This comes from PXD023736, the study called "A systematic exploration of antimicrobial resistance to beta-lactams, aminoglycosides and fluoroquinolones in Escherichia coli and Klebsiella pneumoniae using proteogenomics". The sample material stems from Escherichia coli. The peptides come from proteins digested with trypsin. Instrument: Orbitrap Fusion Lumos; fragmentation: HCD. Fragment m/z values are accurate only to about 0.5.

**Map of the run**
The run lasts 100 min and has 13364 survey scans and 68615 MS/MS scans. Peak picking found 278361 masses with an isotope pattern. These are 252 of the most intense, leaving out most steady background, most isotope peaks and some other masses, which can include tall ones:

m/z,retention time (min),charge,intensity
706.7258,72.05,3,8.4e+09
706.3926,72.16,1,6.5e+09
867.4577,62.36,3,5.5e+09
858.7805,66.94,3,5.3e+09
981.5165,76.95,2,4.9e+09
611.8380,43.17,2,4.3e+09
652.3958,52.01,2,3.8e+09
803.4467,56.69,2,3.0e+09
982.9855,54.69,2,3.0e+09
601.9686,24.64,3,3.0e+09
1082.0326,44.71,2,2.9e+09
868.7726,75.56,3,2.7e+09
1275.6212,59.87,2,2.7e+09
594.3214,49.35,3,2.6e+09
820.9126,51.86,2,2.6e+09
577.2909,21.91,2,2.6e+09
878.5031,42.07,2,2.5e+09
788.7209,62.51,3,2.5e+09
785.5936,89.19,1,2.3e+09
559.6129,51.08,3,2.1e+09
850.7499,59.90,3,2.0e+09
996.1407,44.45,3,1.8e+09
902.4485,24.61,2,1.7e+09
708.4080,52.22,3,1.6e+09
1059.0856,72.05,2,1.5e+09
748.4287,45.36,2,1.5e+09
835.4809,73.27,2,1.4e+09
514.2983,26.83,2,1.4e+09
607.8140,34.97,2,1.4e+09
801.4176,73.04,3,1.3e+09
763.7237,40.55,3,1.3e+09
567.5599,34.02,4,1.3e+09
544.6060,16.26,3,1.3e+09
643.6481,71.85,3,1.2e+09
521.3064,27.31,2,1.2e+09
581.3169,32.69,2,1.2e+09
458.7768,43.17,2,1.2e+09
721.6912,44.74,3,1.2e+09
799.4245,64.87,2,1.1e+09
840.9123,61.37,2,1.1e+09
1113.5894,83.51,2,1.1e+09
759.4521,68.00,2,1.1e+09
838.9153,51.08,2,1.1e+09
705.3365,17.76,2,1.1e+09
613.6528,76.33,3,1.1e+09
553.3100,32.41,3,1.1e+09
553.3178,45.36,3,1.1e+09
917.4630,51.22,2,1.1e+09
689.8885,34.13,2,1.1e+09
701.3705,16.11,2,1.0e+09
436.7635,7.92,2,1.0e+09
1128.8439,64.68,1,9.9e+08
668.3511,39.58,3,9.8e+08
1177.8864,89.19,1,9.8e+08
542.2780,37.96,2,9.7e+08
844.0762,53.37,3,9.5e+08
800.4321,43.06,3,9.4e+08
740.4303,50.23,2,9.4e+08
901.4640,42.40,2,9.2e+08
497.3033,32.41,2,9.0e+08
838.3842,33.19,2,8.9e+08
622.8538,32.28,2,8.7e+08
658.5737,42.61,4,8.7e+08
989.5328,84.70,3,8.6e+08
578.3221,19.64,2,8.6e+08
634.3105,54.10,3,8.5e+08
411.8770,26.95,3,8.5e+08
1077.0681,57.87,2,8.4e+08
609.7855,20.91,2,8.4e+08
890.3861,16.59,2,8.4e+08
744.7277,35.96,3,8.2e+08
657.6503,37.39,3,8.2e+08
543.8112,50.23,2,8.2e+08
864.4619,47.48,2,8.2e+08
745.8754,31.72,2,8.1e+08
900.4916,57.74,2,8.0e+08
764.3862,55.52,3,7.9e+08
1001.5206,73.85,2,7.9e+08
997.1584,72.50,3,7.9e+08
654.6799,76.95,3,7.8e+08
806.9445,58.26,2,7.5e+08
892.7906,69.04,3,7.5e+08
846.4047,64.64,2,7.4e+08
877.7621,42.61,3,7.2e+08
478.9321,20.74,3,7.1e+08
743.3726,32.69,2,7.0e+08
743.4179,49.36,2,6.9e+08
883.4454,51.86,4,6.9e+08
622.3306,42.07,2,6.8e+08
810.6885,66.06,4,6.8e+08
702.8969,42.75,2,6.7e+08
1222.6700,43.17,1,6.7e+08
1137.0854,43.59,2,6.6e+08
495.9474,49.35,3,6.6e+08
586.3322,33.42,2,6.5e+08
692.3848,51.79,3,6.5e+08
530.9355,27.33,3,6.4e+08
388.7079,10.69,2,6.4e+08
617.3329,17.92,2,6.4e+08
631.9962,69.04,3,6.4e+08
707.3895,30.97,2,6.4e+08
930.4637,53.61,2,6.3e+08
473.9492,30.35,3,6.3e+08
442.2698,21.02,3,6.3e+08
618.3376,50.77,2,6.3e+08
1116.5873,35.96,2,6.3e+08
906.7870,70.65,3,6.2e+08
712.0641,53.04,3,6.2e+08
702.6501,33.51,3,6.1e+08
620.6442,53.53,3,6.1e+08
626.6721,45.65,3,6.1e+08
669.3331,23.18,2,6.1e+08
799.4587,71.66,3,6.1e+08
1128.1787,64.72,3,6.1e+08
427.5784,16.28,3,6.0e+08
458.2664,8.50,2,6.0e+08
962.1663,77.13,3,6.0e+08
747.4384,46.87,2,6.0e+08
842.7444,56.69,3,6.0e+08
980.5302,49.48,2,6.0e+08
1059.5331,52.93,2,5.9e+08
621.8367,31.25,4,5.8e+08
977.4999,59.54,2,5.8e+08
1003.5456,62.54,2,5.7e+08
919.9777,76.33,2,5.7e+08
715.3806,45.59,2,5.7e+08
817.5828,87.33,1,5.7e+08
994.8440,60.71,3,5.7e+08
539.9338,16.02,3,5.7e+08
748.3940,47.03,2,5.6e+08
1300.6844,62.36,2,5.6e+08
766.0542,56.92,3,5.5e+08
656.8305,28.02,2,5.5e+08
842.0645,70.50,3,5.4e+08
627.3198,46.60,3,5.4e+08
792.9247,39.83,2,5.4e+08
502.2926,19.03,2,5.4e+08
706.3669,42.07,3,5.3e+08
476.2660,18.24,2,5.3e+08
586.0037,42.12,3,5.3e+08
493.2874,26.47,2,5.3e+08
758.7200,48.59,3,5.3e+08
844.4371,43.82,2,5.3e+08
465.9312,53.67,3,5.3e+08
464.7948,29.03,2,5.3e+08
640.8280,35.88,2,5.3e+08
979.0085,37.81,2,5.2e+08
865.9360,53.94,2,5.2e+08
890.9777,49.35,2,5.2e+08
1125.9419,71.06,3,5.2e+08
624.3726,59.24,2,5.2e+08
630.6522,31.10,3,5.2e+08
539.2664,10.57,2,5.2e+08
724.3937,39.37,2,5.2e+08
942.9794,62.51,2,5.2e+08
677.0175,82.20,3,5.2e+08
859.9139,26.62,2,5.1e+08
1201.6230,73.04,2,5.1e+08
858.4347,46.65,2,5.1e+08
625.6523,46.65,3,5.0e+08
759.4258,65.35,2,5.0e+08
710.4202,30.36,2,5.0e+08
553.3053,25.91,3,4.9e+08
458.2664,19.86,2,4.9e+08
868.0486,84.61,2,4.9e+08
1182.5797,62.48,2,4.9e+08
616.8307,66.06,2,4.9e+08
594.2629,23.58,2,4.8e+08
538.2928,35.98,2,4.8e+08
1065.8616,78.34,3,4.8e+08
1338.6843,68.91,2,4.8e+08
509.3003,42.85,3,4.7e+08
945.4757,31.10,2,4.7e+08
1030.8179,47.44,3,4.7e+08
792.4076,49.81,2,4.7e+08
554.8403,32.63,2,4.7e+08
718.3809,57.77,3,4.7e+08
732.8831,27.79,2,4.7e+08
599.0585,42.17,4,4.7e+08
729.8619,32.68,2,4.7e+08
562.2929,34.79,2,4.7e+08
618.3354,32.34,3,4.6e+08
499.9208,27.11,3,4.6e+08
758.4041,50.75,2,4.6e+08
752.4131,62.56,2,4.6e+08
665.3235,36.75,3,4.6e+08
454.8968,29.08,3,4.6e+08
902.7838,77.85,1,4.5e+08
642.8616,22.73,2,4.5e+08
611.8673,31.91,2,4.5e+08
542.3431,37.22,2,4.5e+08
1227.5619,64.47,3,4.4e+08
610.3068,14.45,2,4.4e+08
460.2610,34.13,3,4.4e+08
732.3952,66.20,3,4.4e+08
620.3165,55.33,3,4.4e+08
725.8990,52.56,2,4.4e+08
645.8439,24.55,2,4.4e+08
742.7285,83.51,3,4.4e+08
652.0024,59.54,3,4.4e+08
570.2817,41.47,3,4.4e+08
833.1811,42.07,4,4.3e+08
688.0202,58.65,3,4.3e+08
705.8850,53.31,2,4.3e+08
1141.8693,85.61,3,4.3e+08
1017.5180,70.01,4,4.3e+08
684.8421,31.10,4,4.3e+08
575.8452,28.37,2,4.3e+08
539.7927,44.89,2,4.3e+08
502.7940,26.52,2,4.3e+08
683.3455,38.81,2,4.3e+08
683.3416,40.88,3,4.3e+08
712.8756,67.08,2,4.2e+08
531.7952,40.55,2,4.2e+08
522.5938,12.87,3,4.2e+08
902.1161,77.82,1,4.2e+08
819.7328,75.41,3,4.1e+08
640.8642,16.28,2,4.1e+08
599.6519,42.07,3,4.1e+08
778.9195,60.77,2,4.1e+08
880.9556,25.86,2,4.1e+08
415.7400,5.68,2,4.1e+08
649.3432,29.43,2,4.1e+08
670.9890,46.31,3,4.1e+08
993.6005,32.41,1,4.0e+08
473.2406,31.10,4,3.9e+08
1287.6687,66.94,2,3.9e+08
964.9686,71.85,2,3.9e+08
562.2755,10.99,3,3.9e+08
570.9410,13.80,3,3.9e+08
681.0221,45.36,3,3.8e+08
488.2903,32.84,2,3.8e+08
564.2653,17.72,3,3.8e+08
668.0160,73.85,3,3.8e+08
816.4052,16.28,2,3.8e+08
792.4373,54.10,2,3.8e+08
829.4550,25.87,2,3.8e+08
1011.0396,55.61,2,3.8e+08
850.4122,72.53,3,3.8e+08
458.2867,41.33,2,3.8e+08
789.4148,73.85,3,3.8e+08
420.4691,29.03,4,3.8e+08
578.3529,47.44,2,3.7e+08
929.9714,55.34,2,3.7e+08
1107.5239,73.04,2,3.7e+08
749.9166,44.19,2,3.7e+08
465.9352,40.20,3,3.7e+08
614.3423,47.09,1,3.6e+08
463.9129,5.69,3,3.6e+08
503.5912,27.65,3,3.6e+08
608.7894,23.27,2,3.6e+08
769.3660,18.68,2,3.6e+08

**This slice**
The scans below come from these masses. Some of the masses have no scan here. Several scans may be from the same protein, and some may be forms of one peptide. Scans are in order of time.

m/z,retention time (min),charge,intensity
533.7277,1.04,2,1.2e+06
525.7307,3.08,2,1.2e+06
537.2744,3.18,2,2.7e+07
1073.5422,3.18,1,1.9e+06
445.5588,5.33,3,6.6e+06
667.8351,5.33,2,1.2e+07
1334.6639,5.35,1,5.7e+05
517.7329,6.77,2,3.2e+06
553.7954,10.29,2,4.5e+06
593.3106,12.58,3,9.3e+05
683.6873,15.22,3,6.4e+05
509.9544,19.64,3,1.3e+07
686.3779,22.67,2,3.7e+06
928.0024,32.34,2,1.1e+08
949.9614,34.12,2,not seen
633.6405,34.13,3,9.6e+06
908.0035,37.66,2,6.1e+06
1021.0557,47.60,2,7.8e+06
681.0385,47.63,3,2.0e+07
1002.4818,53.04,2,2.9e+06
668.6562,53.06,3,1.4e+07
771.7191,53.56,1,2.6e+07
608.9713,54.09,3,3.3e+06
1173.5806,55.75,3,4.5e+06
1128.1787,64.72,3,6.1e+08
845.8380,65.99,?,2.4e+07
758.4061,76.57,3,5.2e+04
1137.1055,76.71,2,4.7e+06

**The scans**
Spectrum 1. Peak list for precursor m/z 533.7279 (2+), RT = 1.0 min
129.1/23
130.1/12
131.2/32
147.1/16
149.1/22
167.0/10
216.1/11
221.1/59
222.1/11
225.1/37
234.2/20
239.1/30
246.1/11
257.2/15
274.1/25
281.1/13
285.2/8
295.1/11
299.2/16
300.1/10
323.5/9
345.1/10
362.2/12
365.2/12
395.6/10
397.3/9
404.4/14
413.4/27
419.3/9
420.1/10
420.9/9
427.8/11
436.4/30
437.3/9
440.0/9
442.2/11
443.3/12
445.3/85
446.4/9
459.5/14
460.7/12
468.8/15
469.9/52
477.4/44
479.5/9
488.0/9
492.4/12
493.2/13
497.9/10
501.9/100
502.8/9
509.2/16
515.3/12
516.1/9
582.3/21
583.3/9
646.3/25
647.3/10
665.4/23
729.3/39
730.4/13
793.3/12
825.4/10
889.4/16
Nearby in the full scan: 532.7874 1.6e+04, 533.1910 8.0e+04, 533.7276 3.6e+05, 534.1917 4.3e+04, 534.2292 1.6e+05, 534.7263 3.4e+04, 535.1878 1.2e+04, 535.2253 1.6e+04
Match: LC[Carbamidomethyl]M[Oxidation]HM[Oxidation]QSK - 99%
From: Transcriptional repressor MprA (mprA, P0ACS1)
Ions assigned:
129.1 → y1-H2O
147.1 → y1
216.1 → y2-H2O
234.2 → y2
246.1 → a2
274.1 → b2
362.2 → y3
397.3 → y6++
477.4 → y7++
509.2 → y4
646.3 → y5
647.3 → y5 iso1
793.3 → y6

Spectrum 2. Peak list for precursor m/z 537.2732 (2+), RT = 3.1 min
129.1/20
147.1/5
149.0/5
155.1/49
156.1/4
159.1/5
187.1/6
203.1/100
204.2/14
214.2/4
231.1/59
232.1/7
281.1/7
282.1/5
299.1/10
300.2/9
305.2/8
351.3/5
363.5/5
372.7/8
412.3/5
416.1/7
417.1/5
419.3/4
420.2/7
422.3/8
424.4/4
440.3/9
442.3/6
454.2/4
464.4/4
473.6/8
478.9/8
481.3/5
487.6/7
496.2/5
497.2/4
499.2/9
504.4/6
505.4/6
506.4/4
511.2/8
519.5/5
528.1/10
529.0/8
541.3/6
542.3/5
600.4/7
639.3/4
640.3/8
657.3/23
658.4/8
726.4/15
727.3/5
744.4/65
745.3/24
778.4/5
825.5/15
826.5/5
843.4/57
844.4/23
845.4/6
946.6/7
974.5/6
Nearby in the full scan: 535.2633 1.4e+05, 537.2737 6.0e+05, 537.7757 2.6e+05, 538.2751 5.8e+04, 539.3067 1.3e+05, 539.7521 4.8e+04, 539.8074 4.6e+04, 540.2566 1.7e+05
Match: VMVSGTGHTGK - 99%
From: Putative selenoprotein YdfZ (ydfZ, P64465)
Ions assigned:
129.1 → y1-H2O
147.1 → y1
187.1 → y2-NH3
203.1 → a2
231.1 → b2
305.2 → y3
372.7 → y8++
422.3 → y9++
442.3 → y4
481.3 → y5-H2O
499.2 → y5
528.1 → precursor-H2O++
600.4 → y6
639.3 → y7-H2O
640.3 → y7-NH3
657.3 → y7
658.4 → y7 iso1
726.4 → y8-H2O
744.4 → y8
745.3 → y8 iso1
825.5 → y9-H2O
843.4 → y9
844.4 → y9 iso1
974.5 → y10

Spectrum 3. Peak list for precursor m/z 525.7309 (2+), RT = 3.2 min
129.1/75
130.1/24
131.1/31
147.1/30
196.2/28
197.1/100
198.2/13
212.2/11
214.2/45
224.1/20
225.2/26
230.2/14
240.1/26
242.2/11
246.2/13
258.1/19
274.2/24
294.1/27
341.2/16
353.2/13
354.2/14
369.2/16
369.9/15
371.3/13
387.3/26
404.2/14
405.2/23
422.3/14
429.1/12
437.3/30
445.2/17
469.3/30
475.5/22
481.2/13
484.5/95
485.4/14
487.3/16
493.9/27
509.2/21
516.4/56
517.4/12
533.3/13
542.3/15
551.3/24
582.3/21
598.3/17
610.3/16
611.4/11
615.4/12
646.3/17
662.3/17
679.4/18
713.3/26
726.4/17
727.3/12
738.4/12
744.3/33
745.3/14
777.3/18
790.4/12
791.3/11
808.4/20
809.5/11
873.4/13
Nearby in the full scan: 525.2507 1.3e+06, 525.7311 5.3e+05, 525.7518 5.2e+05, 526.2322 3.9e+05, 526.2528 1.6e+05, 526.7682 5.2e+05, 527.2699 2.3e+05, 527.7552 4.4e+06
Against scan 1, this peptide measures about 15.99 Da lighter. The peaks in common include that scan's b2, y1, y4 and y5. Shifted by that mass, divided by the ion's charge: that scan's y6 to 777.3, y7++ to 469.3.
Match: LC[Carbamidomethyl]MHM[Oxidation]QSK - 99%
From: Transcriptional repressor MprA (mprA, P0ACS1)
Ions assigned:
129.1 → y1-H2O
147.1 → y1
246.2 → a2
274.2 → b2
405.2 → b3
469.3 → y7++
509.2 → y4
516.4 → precursor-H2O++
542.3 → b4
646.3 → y5
777.3 → y6

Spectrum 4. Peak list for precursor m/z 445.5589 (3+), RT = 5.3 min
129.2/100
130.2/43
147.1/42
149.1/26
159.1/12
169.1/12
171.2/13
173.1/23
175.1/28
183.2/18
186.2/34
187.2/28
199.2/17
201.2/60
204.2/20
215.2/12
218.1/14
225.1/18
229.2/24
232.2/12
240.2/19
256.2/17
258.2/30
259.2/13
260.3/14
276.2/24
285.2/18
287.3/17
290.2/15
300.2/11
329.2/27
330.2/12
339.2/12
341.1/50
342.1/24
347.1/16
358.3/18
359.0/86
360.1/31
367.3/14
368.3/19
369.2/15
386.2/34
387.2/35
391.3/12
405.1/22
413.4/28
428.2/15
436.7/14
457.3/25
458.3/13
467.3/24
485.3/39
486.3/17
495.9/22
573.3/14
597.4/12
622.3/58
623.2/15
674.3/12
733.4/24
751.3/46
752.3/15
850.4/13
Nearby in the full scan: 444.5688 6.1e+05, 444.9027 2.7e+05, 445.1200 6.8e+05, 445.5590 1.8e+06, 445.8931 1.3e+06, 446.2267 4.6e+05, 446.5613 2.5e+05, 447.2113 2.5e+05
Match: GKTVVVEGC[Carbamidomethyl]EEK - 99%
From: Putative selenoprotein YdfZ (ydfZ, P64465)
Ions assigned:
129.2 → y1-H2O
147.1 → y1
169.1 → b2-NH3
186.2 → b2
276.2 → y2
287.3 → b3
368.3 → b4-H2O
386.2 → b4
387.2 → y3-H2O
405.1 → y3
485.3 → b5
486.3 → b5 iso1
622.3 → y5
623.2 → y5 iso1
751.3 → y6
752.3 → y6 iso1
850.4 → y7

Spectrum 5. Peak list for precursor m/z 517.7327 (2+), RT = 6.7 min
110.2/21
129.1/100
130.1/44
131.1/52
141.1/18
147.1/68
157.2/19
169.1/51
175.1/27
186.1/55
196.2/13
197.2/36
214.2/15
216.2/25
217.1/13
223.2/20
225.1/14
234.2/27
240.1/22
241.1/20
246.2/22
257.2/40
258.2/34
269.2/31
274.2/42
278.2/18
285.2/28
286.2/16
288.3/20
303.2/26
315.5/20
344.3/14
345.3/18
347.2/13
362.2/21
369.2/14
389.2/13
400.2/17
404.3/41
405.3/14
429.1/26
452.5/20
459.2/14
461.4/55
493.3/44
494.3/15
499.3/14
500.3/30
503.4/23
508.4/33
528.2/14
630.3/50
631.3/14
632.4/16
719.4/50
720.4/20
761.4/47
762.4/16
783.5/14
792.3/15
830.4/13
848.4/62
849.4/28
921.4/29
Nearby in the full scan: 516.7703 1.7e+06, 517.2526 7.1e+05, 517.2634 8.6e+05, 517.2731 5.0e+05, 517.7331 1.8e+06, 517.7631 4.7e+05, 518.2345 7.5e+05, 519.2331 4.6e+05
Against scan 3, this peptide measures about 16.00 Da lighter. Shared peaks include that scan's b2 and y1. Shifted by that mass, divided by the ion's charge: scan 3's y4 to 493.3, y5 to 630.3, y6 to 761.4, y7++ to 461.4.
Match: LC[Carbamidomethyl]MHMQSK - 99%
From: Transcriptional repressor MprA (mprA, P0ACS1)
Ions assigned:
110.2 → imm H
129.1 → y1-H2O
147.1 → y1
216.2 → y2-H2O
234.2 → y2
246.2 → a2
274.2 → b2
362.2 → y3
461.4 → y7++
493.3 → y4
494.3 → y4 iso1
508.4 → precursor-H2O++
630.3 → y5
631.3 → y5 iso1
761.4 → y6
762.4 → y6 iso1
921.4 → y7

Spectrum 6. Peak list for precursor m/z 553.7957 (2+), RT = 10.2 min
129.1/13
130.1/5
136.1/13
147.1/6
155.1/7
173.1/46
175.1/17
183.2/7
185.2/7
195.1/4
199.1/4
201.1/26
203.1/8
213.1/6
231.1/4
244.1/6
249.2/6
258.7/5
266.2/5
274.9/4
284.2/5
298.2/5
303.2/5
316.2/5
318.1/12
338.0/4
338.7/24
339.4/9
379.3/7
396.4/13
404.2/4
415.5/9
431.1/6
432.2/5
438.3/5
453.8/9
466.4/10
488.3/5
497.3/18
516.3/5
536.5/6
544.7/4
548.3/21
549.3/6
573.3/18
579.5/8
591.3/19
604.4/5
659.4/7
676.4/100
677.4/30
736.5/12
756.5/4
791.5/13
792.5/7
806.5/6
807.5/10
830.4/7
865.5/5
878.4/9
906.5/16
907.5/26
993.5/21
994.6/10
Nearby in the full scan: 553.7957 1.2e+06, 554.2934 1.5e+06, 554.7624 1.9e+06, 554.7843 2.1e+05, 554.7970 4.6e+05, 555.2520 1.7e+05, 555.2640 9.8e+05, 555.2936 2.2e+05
Match: LSDDPIYRK - 99%
From: C4-dicarboxylate transporter DcuA (dcuA, P0ABN7)
Ions assigned:
129.1 → y1-H2O
136.1 → imm Y
147.1 → y1
173.1 → a2
183.2 → b2-H2O
201.1 → b2
298.2 → b3-H2O
303.2 → y2
316.2 → b3
338.7 → y5++
396.4 → y6++
431.1 → b4
453.8 → y7++
466.4 → y3
497.3 → y8++
579.5 → y4
659.4 → y5-NH3
676.4 → y5
677.4 → y5 iso1
791.5 → y6
792.5 → y6 iso1
906.5 → y7
993.5 → y8
994.6 → y8 iso1

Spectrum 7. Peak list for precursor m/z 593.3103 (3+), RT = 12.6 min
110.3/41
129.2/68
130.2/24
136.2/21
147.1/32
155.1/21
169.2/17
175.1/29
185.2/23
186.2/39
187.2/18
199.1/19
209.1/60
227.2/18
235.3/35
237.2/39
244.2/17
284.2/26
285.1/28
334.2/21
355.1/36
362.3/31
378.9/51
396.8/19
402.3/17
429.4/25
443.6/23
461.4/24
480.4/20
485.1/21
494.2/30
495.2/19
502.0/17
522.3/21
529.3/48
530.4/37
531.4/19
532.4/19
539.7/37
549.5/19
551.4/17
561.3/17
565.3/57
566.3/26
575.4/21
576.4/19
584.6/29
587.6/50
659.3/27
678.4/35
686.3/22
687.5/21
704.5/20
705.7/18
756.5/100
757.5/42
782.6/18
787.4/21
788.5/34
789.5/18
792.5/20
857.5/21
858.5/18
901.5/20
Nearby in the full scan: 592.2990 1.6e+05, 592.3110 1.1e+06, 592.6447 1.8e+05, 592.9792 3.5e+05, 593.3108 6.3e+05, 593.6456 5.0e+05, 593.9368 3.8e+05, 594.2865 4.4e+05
Match: HVEQALNETPEKLNR - 99%
From: Glucans biosynthesis glucosyltransferase H (mdoH, P62518)
Ions assigned:
175.1 → y1
209.1 → a2
237.2 → b2
378.9 → y6++
396.8 → b7++
402.3 → y3
429.4 → y7++
461.4 → b8++
494.2 → b4 or y8++
530.4 → y4
565.3 → b5
566.3 → b5 iso1
587.6 → precursor-H2O+++
659.3 → y5
678.4 → b6
756.5 → y6
757.5 → y6 iso1
792.5 → b7
857.5 → y7

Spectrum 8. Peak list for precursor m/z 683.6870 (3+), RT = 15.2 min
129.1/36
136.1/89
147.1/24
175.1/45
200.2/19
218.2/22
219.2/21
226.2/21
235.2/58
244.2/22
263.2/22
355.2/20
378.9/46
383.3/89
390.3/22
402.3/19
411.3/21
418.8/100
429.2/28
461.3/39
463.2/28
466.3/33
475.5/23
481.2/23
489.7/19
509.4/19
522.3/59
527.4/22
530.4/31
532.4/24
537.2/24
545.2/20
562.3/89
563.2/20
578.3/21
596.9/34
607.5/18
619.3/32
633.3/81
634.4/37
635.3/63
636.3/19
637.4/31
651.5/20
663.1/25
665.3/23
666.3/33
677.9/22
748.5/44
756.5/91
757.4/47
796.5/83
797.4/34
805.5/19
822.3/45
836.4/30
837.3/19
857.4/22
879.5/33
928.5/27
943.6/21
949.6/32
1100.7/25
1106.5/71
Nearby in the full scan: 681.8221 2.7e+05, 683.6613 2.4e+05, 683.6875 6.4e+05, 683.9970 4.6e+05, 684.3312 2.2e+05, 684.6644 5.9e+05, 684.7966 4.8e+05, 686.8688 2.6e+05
Against scan 7, this peptide measures about 271.13 Da heavier. The peaks in common include scan 7's y1, y3, y4, y6, y6++ and y7. Shifted by that mass, divided by the ion's charge: that scan's b5 to 836.4 (b7 here), b6 to 949.6 (b8 here), b7++ to 532.4 (b9++ here), b8++ to 596.9 (b10++ here).
Match: DRHVEQALNETPEKLNR - 99%
From: Glucans biosynthesis glucosyltransferase H (mdoH, P62518)
Ions assigned:
175.1 → y1
244.2 → a2
378.9 → y6++
383.3 → b6++
402.3 → y3
418.8 → b7++
429.2 → y11+++ or y7++
475.5 → b8++
530.4 → y4
532.4 → b9++
596.9 → b10++
607.5 → y10++
619.3 → b5-H2O
637.4 → b5
677.9 → precursor-H2O+++
756.5 → y6
757.4 → y6 iso1
836.4 → b7
837.3 → b7 iso1
857.4 → y7
949.6 → b8
1100.7 → y9

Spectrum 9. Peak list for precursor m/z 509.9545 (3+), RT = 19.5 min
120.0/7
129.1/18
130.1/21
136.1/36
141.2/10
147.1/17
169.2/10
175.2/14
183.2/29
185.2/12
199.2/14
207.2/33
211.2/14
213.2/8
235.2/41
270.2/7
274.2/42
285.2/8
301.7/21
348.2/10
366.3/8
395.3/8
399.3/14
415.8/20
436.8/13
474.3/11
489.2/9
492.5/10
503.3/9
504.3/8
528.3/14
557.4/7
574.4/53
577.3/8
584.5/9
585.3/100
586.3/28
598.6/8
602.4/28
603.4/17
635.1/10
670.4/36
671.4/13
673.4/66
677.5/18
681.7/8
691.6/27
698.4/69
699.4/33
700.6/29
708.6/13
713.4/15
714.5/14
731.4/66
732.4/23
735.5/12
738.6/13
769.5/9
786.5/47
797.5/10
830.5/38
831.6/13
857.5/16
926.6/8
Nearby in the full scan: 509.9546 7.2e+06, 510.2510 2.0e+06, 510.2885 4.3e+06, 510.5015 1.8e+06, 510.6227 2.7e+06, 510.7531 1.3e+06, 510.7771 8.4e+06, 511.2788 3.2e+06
Match: RLEEGLVELRGEK - 99%
From: C4-dicarboxylate transporter DcuA (dcuA, P0ABN7)
Ions assigned:
129.1 → a1 or y1-H2O
136.1 → b2++
147.1 → y1
270.2 → b2
301.7 → y5++
366.3 → y6++
399.3 → b3 or b7++
415.8 → y7++
489.2 → y4
528.3 → b4
557.4 → a5
585.3 → b5
586.3 → b5 iso1
598.6 → b10++
602.4 → y5
691.6 → b12++
698.4 → b6
699.4 → b6 iso1
731.4 → y6
732.4 → y6 iso1
797.5 → b7
830.5 → y7
831.6 → y7 iso1

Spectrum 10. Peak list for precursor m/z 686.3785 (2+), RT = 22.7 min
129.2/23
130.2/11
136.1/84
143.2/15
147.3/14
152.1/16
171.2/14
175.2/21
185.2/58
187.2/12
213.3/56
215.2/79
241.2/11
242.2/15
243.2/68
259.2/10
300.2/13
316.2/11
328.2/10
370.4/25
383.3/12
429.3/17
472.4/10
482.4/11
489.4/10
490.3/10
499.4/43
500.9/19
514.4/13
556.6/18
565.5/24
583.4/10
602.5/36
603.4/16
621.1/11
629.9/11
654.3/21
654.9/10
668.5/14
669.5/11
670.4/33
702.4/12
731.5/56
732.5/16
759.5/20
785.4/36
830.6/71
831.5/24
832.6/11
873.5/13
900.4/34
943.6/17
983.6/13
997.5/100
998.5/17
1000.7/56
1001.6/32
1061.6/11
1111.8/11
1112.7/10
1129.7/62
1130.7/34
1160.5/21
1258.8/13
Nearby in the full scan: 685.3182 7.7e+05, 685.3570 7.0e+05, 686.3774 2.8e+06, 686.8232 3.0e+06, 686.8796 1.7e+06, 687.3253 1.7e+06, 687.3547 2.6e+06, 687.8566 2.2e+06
Against scan 9, this peptide measures about 156.10 Da lighter. Recurring here: scan 9's y1, y4, y5, y6 and y7. Shifted by that mass: that scan's b5 to 429.3 (b4 here).
Match: LEEGLVELRGEK - 99%
From: C4-dicarboxylate transporter DcuA (dcuA, P0ABN7)
Ions assigned:
129.2 → y1-H2O
147.3 → y1
215.2 → a2
243.2 → b2
259.2 → y2-NH3
429.3 → b4
472.4 → y8++ or y4-NH3
489.4 → y4
500.9 → y9++
514.4 → a5
565.5 → y10++
602.5 → y5
603.4 → y5 iso1
629.9 → y11++
731.5 → y6
732.5 → y6 iso1
830.6 → y7
831.5 → y7 iso1
943.6 → y8
1000.7 → y9
1001.6 → y9 iso1
1129.7 → y10
1130.7 → y10 iso1
1258.8 → y11

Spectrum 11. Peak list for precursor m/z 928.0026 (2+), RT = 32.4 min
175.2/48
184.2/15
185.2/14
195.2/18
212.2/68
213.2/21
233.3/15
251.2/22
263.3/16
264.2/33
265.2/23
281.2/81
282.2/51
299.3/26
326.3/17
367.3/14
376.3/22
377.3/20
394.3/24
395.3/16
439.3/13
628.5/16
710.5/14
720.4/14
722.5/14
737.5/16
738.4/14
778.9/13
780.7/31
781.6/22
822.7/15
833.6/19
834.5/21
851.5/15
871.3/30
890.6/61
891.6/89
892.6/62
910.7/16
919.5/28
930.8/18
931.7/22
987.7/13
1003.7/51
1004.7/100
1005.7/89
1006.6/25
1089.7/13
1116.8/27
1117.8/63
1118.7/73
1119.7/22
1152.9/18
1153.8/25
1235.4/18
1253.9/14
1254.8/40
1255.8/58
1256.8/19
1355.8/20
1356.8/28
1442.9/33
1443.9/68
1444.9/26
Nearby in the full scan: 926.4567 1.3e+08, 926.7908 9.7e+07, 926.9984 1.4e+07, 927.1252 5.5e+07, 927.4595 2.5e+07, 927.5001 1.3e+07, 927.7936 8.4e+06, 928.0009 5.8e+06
Match: unknown

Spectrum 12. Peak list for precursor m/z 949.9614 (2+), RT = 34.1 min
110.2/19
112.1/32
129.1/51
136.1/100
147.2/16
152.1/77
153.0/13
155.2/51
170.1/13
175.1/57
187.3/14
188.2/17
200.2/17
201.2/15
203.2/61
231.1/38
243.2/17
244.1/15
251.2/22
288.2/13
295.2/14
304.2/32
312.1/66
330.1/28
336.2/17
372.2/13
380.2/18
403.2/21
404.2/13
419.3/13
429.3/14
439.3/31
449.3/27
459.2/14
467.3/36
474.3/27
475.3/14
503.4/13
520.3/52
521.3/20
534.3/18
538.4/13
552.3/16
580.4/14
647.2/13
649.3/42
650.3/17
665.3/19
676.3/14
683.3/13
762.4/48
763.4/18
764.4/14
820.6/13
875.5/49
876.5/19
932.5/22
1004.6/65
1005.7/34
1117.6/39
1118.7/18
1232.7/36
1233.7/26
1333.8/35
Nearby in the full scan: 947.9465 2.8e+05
Match: VMGDYTDIEIIEAHHR - 99%
From: 4-hydroxy-tetrahydrodipicolinate reductase (dapB, P58209)
Ions assigned:
110.2 → imm H
136.1 → imm Y
175.1 → y1
203.2 → a2
231.1 → b2
288.2 → b3
295.2 → y2-NH3
312.1 → y2
403.2 → b4
449.3 → y3
520.3 → y4
521.3 → y4 iso1
649.3 → y5
650.3 → y5 iso1
762.4 → y6
763.4 → y6 iso1
875.5 → y7
876.5 → y7 iso1
1004.6 → y8
1005.7 → y8 iso1
1117.6 → y9
1118.7 → y9 iso1
1232.7 → y10
1233.7 → y10 iso1
1333.8 → y11

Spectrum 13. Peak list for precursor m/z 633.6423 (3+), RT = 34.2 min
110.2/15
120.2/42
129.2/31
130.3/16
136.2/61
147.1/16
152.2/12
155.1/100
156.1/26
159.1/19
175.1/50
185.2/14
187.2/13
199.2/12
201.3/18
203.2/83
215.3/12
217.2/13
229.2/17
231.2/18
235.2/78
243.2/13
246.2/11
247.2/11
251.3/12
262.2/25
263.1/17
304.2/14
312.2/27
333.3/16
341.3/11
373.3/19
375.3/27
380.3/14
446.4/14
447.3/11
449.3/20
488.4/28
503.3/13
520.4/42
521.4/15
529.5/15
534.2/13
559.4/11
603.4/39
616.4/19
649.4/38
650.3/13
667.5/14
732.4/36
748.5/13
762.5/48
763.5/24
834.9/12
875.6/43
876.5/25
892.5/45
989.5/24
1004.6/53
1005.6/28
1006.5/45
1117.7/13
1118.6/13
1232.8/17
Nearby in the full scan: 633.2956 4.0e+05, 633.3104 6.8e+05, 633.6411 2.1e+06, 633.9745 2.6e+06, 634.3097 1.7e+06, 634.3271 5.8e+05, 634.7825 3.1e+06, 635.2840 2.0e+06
Same neutral mass as scan 12, in a different charge state and at about the same time. Shared peaks include scan 12's y3, y4, y5, y6, y7, y8, y9 and y10.
Match: VMGDYTDIEIIEAHHR - 99%
From: 4-hydroxy-tetrahydrodipicolinate reductase (dapB, P58209)
Ions assigned:
110.2 → imm H
136.2 → imm Y
175.1 → y1
203.2 → a2
231.2 → b2
312.2 → y2
375.3 → a4
449.3 → y3
520.4 → y4
521.4 → y4 iso1
559.4 → y9++
649.4 → y5
650.3 → y5 iso1
667.5 → y11++
762.5 → y6
763.5 → y6 iso1
834.9 → y14++
875.6 → y7
876.5 → y7 iso1
1004.6 → y8
1005.6 → y8 iso1
1006.5 → b9-H2O
1117.7 → y9
1232.8 → y10

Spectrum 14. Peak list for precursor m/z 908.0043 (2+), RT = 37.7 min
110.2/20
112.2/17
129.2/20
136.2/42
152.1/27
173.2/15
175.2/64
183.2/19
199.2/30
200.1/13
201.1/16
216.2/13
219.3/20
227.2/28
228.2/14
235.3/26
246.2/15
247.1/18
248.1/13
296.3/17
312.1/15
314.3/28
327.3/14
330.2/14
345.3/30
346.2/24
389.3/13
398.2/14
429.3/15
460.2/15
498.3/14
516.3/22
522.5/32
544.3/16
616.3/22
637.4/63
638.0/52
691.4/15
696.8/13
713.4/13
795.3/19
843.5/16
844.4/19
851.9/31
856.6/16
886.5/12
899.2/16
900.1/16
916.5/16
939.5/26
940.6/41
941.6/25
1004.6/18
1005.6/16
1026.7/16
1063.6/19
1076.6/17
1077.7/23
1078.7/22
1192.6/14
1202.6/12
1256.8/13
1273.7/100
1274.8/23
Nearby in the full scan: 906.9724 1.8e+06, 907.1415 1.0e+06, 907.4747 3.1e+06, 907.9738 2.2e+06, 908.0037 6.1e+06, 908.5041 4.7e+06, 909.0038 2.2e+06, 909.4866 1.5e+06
Match: ILSIDTEGLTAEQIRR - 90%
From: Putative selenoprotein YdfZ (ydfZ, P64465)
Ions assigned:
175.2 → y1
199.2 → a2
227.2 → b2
296.3 → b3-H2O
314.3 → b3
522.5 → y9++
637.4 → y11++
851.9 → y15++
856.6 → y7-NH3
899.2 → precursor-H2O++
1256.8 → y11-NH3
1273.7 → y11
1274.8 → y11 iso1

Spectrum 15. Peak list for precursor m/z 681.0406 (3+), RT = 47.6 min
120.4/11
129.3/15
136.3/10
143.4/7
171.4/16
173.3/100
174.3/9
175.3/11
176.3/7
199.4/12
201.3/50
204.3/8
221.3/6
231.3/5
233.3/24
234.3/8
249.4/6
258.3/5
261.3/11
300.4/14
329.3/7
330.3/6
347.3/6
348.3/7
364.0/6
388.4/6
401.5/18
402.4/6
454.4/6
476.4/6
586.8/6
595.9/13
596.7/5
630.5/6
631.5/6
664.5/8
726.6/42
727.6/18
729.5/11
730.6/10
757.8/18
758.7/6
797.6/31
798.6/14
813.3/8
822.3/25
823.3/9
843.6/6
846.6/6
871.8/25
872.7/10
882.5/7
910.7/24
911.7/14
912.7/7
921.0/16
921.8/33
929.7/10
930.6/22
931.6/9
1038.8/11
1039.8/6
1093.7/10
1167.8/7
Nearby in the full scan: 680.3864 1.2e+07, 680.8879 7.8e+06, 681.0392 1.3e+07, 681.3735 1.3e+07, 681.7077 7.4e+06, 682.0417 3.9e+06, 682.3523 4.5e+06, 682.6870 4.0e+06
Match: TVVVEGC[Carbamidomethyl]EEKLAPLDLIR - 99%
From: Putative selenoprotein YdfZ (ydfZ, P64465)
Ions assigned:
173.3 → a2
175.3 → y1
201.3 → b2
300.4 → b3
364.0 → y6++
401.5 → y3
402.4 → y3 iso1
726.6 → y6
727.6 → y6 iso1
757.8 → y13++
797.6 → y7
798.6 → y7 iso1
813.3 → y14-H2O++
822.3 → y14++
846.6 → a8
871.8 → y15++
910.7 → y8
911.7 → y8 iso1
921.0 → y16++
1038.8 → y9
1039.8 → y9 iso1
1167.8 → y10

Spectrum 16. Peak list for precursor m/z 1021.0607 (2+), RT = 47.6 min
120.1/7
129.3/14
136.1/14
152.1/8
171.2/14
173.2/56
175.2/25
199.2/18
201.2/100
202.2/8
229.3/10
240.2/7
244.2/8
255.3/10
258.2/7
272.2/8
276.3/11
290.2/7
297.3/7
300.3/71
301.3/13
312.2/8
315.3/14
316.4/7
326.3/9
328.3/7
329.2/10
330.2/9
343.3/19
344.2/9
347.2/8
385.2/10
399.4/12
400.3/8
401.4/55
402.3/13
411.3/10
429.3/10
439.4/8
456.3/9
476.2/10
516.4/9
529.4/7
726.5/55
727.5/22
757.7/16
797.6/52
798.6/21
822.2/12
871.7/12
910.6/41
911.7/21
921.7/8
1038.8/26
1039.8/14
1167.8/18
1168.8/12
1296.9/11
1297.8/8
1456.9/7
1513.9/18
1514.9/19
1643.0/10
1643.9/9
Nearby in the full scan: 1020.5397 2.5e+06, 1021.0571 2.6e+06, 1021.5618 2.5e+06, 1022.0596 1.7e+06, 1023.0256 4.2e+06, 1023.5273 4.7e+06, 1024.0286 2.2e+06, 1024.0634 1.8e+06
Same neutral mass as scan 15, in a different charge state and at about the same time. The peaks in common include that scan's y6, y7, y8, y9, y10, y13++, y14++ and y15++.
Match: TVVVEGC[Carbamidomethyl]EEKLAPLDLIR - 90%
From: Putative selenoprotein YdfZ (ydfZ, P64465)
Ions assigned:
173.2 → a2
175.2 → y1
201.2 → b2
272.2 → a3
300.3 → b3
399.4 → b4
401.4 → y3
402.3 → y3 iso1
516.4 → y4
726.5 → y6
757.7 → y13++
797.6 → y7
798.6 → y7 iso1
822.2 → y14++
871.7 → y15++
910.6 → y8
911.7 → y8 iso1
1038.8 → y9
1039.8 → y9 iso1
1167.8 → y10
1168.8 → y10 iso1
1296.9 → y11
1297.8 → y11 iso1
1456.9 → y12
1513.9 → y13
1514.9 → y13 iso1
1643.0 → y14
1643.9 → y14 iso1

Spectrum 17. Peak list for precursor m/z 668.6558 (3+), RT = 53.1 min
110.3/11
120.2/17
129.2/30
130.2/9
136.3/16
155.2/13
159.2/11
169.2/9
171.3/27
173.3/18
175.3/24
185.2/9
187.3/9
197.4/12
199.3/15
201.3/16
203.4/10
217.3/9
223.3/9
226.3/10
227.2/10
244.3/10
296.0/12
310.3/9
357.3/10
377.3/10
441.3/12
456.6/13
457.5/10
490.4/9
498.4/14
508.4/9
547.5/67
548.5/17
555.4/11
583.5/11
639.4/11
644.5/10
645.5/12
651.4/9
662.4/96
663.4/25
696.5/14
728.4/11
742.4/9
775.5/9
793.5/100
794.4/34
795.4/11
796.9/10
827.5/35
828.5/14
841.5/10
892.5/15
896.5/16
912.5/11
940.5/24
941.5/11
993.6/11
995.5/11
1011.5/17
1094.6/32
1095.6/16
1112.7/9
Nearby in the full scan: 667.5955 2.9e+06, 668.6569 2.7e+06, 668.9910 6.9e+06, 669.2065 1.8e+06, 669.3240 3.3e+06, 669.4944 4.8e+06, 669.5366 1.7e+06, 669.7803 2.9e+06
Match: VVGDHMGMLATVMN[Deamidated]GLAMR - 90%
From: Uridylate kinase (pyrH, P0A7F1)
Ions assigned:
110.3 → imm H
171.3 → a2
175.3 → y1
199.3 → b2
377.3 → y3
490.4 → y4
508.4 → b5
547.5 → y5
548.5 → y5 iso1
639.4 → b6
662.4 → y6
663.4 → y6 iso1
696.5 → b7
793.5 → y7
794.4 → y7 iso1
827.5 → b8
828.5 → b8 iso1
892.5 → y8
940.5 → b9
941.5 → b9 iso1
993.6 → y9
1011.5 → b10
1094.6 → b11-H2O
1095.6 → b11-H2O iso1
1112.7 → b11

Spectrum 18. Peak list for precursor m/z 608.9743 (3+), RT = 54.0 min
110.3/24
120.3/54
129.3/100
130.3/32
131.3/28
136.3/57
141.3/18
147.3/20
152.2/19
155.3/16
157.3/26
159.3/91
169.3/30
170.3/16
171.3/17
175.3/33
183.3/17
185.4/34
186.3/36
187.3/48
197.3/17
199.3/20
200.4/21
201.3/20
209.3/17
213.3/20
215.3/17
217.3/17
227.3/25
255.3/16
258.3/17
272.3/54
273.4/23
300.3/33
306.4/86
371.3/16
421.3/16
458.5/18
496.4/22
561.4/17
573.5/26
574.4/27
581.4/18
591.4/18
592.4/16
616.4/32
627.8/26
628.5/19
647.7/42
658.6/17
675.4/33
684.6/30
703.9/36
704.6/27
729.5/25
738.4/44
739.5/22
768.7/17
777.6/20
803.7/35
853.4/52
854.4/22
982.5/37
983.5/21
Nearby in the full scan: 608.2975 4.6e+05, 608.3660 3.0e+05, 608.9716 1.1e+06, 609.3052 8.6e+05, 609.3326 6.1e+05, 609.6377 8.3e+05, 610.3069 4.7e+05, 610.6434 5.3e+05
Match: SALWLSGKEN[Deamidated]GLFDMR - 98%
From: 4-hydroxy-tetrahydrodipicolinate reductase (dapB, P58209)
Ions assigned:
120.3 → imm F
141.3 → b2-H2O
157.3 → y1-H2O
159.3 → imm W
175.3 → y1
272.3 → b3
306.4 → y2
371.3 → y9+++
421.3 → y3
458.5 → b4
627.8 → y11++
658.6 → b6
684.6 → y12++
738.4 → y6
739.5 → y6 iso1
777.6 → y13++
853.4 → y7
854.4 → y7 iso1
982.5 → y8
983.5 → y8 iso1

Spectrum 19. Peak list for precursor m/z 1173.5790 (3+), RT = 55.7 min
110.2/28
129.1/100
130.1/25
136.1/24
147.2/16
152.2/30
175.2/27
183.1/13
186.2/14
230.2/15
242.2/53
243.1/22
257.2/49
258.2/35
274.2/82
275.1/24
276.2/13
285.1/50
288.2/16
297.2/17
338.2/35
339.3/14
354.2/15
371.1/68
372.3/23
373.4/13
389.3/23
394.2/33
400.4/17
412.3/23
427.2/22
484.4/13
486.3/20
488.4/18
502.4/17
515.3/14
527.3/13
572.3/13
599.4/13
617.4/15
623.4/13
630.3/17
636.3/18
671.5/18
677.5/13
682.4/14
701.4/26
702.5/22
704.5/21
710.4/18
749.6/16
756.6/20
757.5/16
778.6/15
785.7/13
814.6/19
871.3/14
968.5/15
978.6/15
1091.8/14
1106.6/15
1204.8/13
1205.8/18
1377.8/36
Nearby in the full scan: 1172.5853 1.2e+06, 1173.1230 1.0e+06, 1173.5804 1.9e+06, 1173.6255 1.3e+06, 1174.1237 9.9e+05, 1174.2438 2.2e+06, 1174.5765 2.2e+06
Match: ATKVDGVFTADPAKDPTATMYEQLTYSEVLEK - 90%
From: Uridylate kinase (pyrH, P0A7F1)
Ions assigned:
129.1 → y1-H2O
136.1 → imm Y
147.2 → y1
389.3 → y3
400.4 → b4
488.4 → y4
515.3 → b5
572.3 → b6
599.4 → y5-H2O
617.4 → y5
671.5 → b7
701.4 → b14++
704.5 → y6
749.6 → y19+++
968.5 → y8

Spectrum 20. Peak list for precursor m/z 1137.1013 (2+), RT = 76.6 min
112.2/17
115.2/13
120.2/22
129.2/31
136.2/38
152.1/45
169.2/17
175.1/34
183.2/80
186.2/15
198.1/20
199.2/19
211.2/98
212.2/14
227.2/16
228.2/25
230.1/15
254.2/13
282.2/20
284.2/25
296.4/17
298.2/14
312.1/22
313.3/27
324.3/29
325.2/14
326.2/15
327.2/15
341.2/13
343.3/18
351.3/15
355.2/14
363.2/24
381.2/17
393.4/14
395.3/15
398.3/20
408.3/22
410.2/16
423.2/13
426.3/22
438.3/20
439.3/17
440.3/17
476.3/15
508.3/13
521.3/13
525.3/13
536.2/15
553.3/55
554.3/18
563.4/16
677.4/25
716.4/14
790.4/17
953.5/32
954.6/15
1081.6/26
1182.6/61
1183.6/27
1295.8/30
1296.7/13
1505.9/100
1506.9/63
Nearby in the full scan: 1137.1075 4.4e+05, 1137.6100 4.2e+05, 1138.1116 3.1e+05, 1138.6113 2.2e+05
Match: GSAPLINDPLLTQYINSLGMR - 99%
From: Beta-barrel assembly-enhancing protease (bepA, Q8XAD2)
Ions assigned:
136.2 → imm Y
175.1 → y1
198.1 → b3-H2O
313.3 → b4
363.2 → y3
398.3 → a5
408.3 → b5-H2O
426.3 → b5
476.3 → y4
521.3 → b6-H2O
563.4 → y5
677.4 → y6
790.4 → y7
953.5 → y8
954.6 → y8 iso1
1081.6 → y9
1182.6 → y10
1183.6 → y10 iso1
1295.8 → y11
1296.7 → y11 iso1
1505.9 → y13
1506.9 → y13 iso1

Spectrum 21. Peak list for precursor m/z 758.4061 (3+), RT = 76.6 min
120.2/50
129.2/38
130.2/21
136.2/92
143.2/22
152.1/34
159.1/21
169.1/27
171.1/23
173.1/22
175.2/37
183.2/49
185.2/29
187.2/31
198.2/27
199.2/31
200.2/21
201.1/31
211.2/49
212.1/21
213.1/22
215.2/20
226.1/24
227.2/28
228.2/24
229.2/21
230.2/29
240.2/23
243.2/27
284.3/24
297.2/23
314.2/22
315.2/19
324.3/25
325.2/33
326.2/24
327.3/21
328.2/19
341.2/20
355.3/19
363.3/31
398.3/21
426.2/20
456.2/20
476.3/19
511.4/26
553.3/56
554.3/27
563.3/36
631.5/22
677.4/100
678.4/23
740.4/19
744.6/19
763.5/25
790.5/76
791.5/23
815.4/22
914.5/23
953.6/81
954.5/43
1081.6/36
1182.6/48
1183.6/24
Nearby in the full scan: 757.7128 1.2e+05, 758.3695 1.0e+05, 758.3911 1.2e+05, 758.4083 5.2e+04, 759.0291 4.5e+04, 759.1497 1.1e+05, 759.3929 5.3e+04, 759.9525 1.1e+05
The same neutral mass as scan 20, in a different charge state and at about the same time. Shared peaks include that scan's y3, y4, y5, y6, y7, y8, y9 and y10.
Match: GSAPLINDPLLTQYINSLGMR - 99%
From: Beta-barrel assembly-enhancing protease (bepA, Q8XAD2)
Ions assigned:
136.2 → imm Y
175.2 → y1
198.2 → b3-H2O
363.3 → y3
398.3 → a5
426.2 → b5
476.3 → y4
511.4 → a6
563.3 → y5
677.4 → y6
678.4 → y6 iso1
744.6 → y13-H2O++
790.5 → y7
791.5 → y7 iso1
953.6 → y8
954.5 → y8 iso1
1081.6 → y9
1182.6 → y10
1183.6 → y10 iso1

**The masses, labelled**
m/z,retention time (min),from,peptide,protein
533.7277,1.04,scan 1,LC[Carbamidomethyl]M[Oxidation]HM[Oxidation]QSK,mprA
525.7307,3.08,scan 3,LC[Carbamidomethyl]MHM[Oxidation]QSK,mprA
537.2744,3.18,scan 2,VMVSGTGHTGK,ydfZ
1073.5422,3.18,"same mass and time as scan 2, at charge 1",VMVSGTGHTGK,ydfZ
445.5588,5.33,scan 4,GKTVVVEGC[Carbamidomethyl]EEK,ydfZ
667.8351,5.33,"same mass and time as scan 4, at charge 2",GKTVVVEGC[Carbamidomethyl]EEK,ydfZ
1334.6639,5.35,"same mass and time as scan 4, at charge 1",GKTVVVEGC[Carbamidomethyl]EEK,ydfZ
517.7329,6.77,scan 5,LC[Carbamidomethyl]MHMQSK,mprA
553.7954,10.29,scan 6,LSDDPIYRK,dcuA
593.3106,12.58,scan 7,HVEQALNETPEKLNR,mdoH
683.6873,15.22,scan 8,DRHVEQALNETPEKLNR,mdoH
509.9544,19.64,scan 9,RLEEGLVELRGEK,dcuA
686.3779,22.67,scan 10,LEEGLVELRGEK,dcuA
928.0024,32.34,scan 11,no label,-
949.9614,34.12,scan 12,VMGDYTDIEIIEAHHR,dapB
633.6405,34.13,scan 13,VMGDYTDIEIIEAHHR,dapB
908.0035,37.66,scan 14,ILSIDTEGLTAEQIRR,ydfZ
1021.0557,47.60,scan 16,TVVVEGC[Carbamidomethyl]EEKLAPLDLIR,ydfZ
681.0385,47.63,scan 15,TVVVEGC[Carbamidomethyl]EEKLAPLDLIR,ydfZ
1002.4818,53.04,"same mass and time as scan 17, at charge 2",VVGDHMGMLATVMN[Deamidated]GLAMR,pyrH
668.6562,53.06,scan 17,VVGDHMGMLATVMN[Deamidated]GLAMR,pyrH
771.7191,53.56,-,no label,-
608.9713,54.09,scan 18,SALWLSGKEN[Deamidated]GLFDMR,dapB
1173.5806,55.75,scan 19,ATKVDGVFTADPAKDPTATMYEQLTYSEVLEK,pyrH
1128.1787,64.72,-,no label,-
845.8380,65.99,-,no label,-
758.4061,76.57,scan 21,GSAPLINDPLLTQYINSLGMR,bepA
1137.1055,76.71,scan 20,GSAPLINDPLLTQYINSLGMR,bepA

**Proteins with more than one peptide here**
- Scans 2, 4, 14, 15 and 16: 4 peptides of Putative selenoprotein YdfZ (ydfZ, P64465). These scans cover residues 17-63 of its 67 residues.
- Scans 6, 9 and 10: 3 peptides of C4-dicarboxylate transporter DcuA (dcuA, P0ABN7). These scans cover residues 194-215 of its 433 residues.
- Scans 7 and 8: 2 peptides of Glucans biosynthesis glucosyltransferase H (mdoH, P62518). These scans cover residues 779-795 of its 847 residues.
- Scans 12, 13 and 18: 2 peptides of 4-hydroxy-tetrahydrodipicolinate reductase (dapB, P58209). These scans cover residues 146-161 and 250-265 of its 273 residues.
- Scans 17 and 19: 2 peptides of Uridylate kinase (pyrH, P0A7F1). These scans cover residues 74-92 and 164-195 of its 241 residues.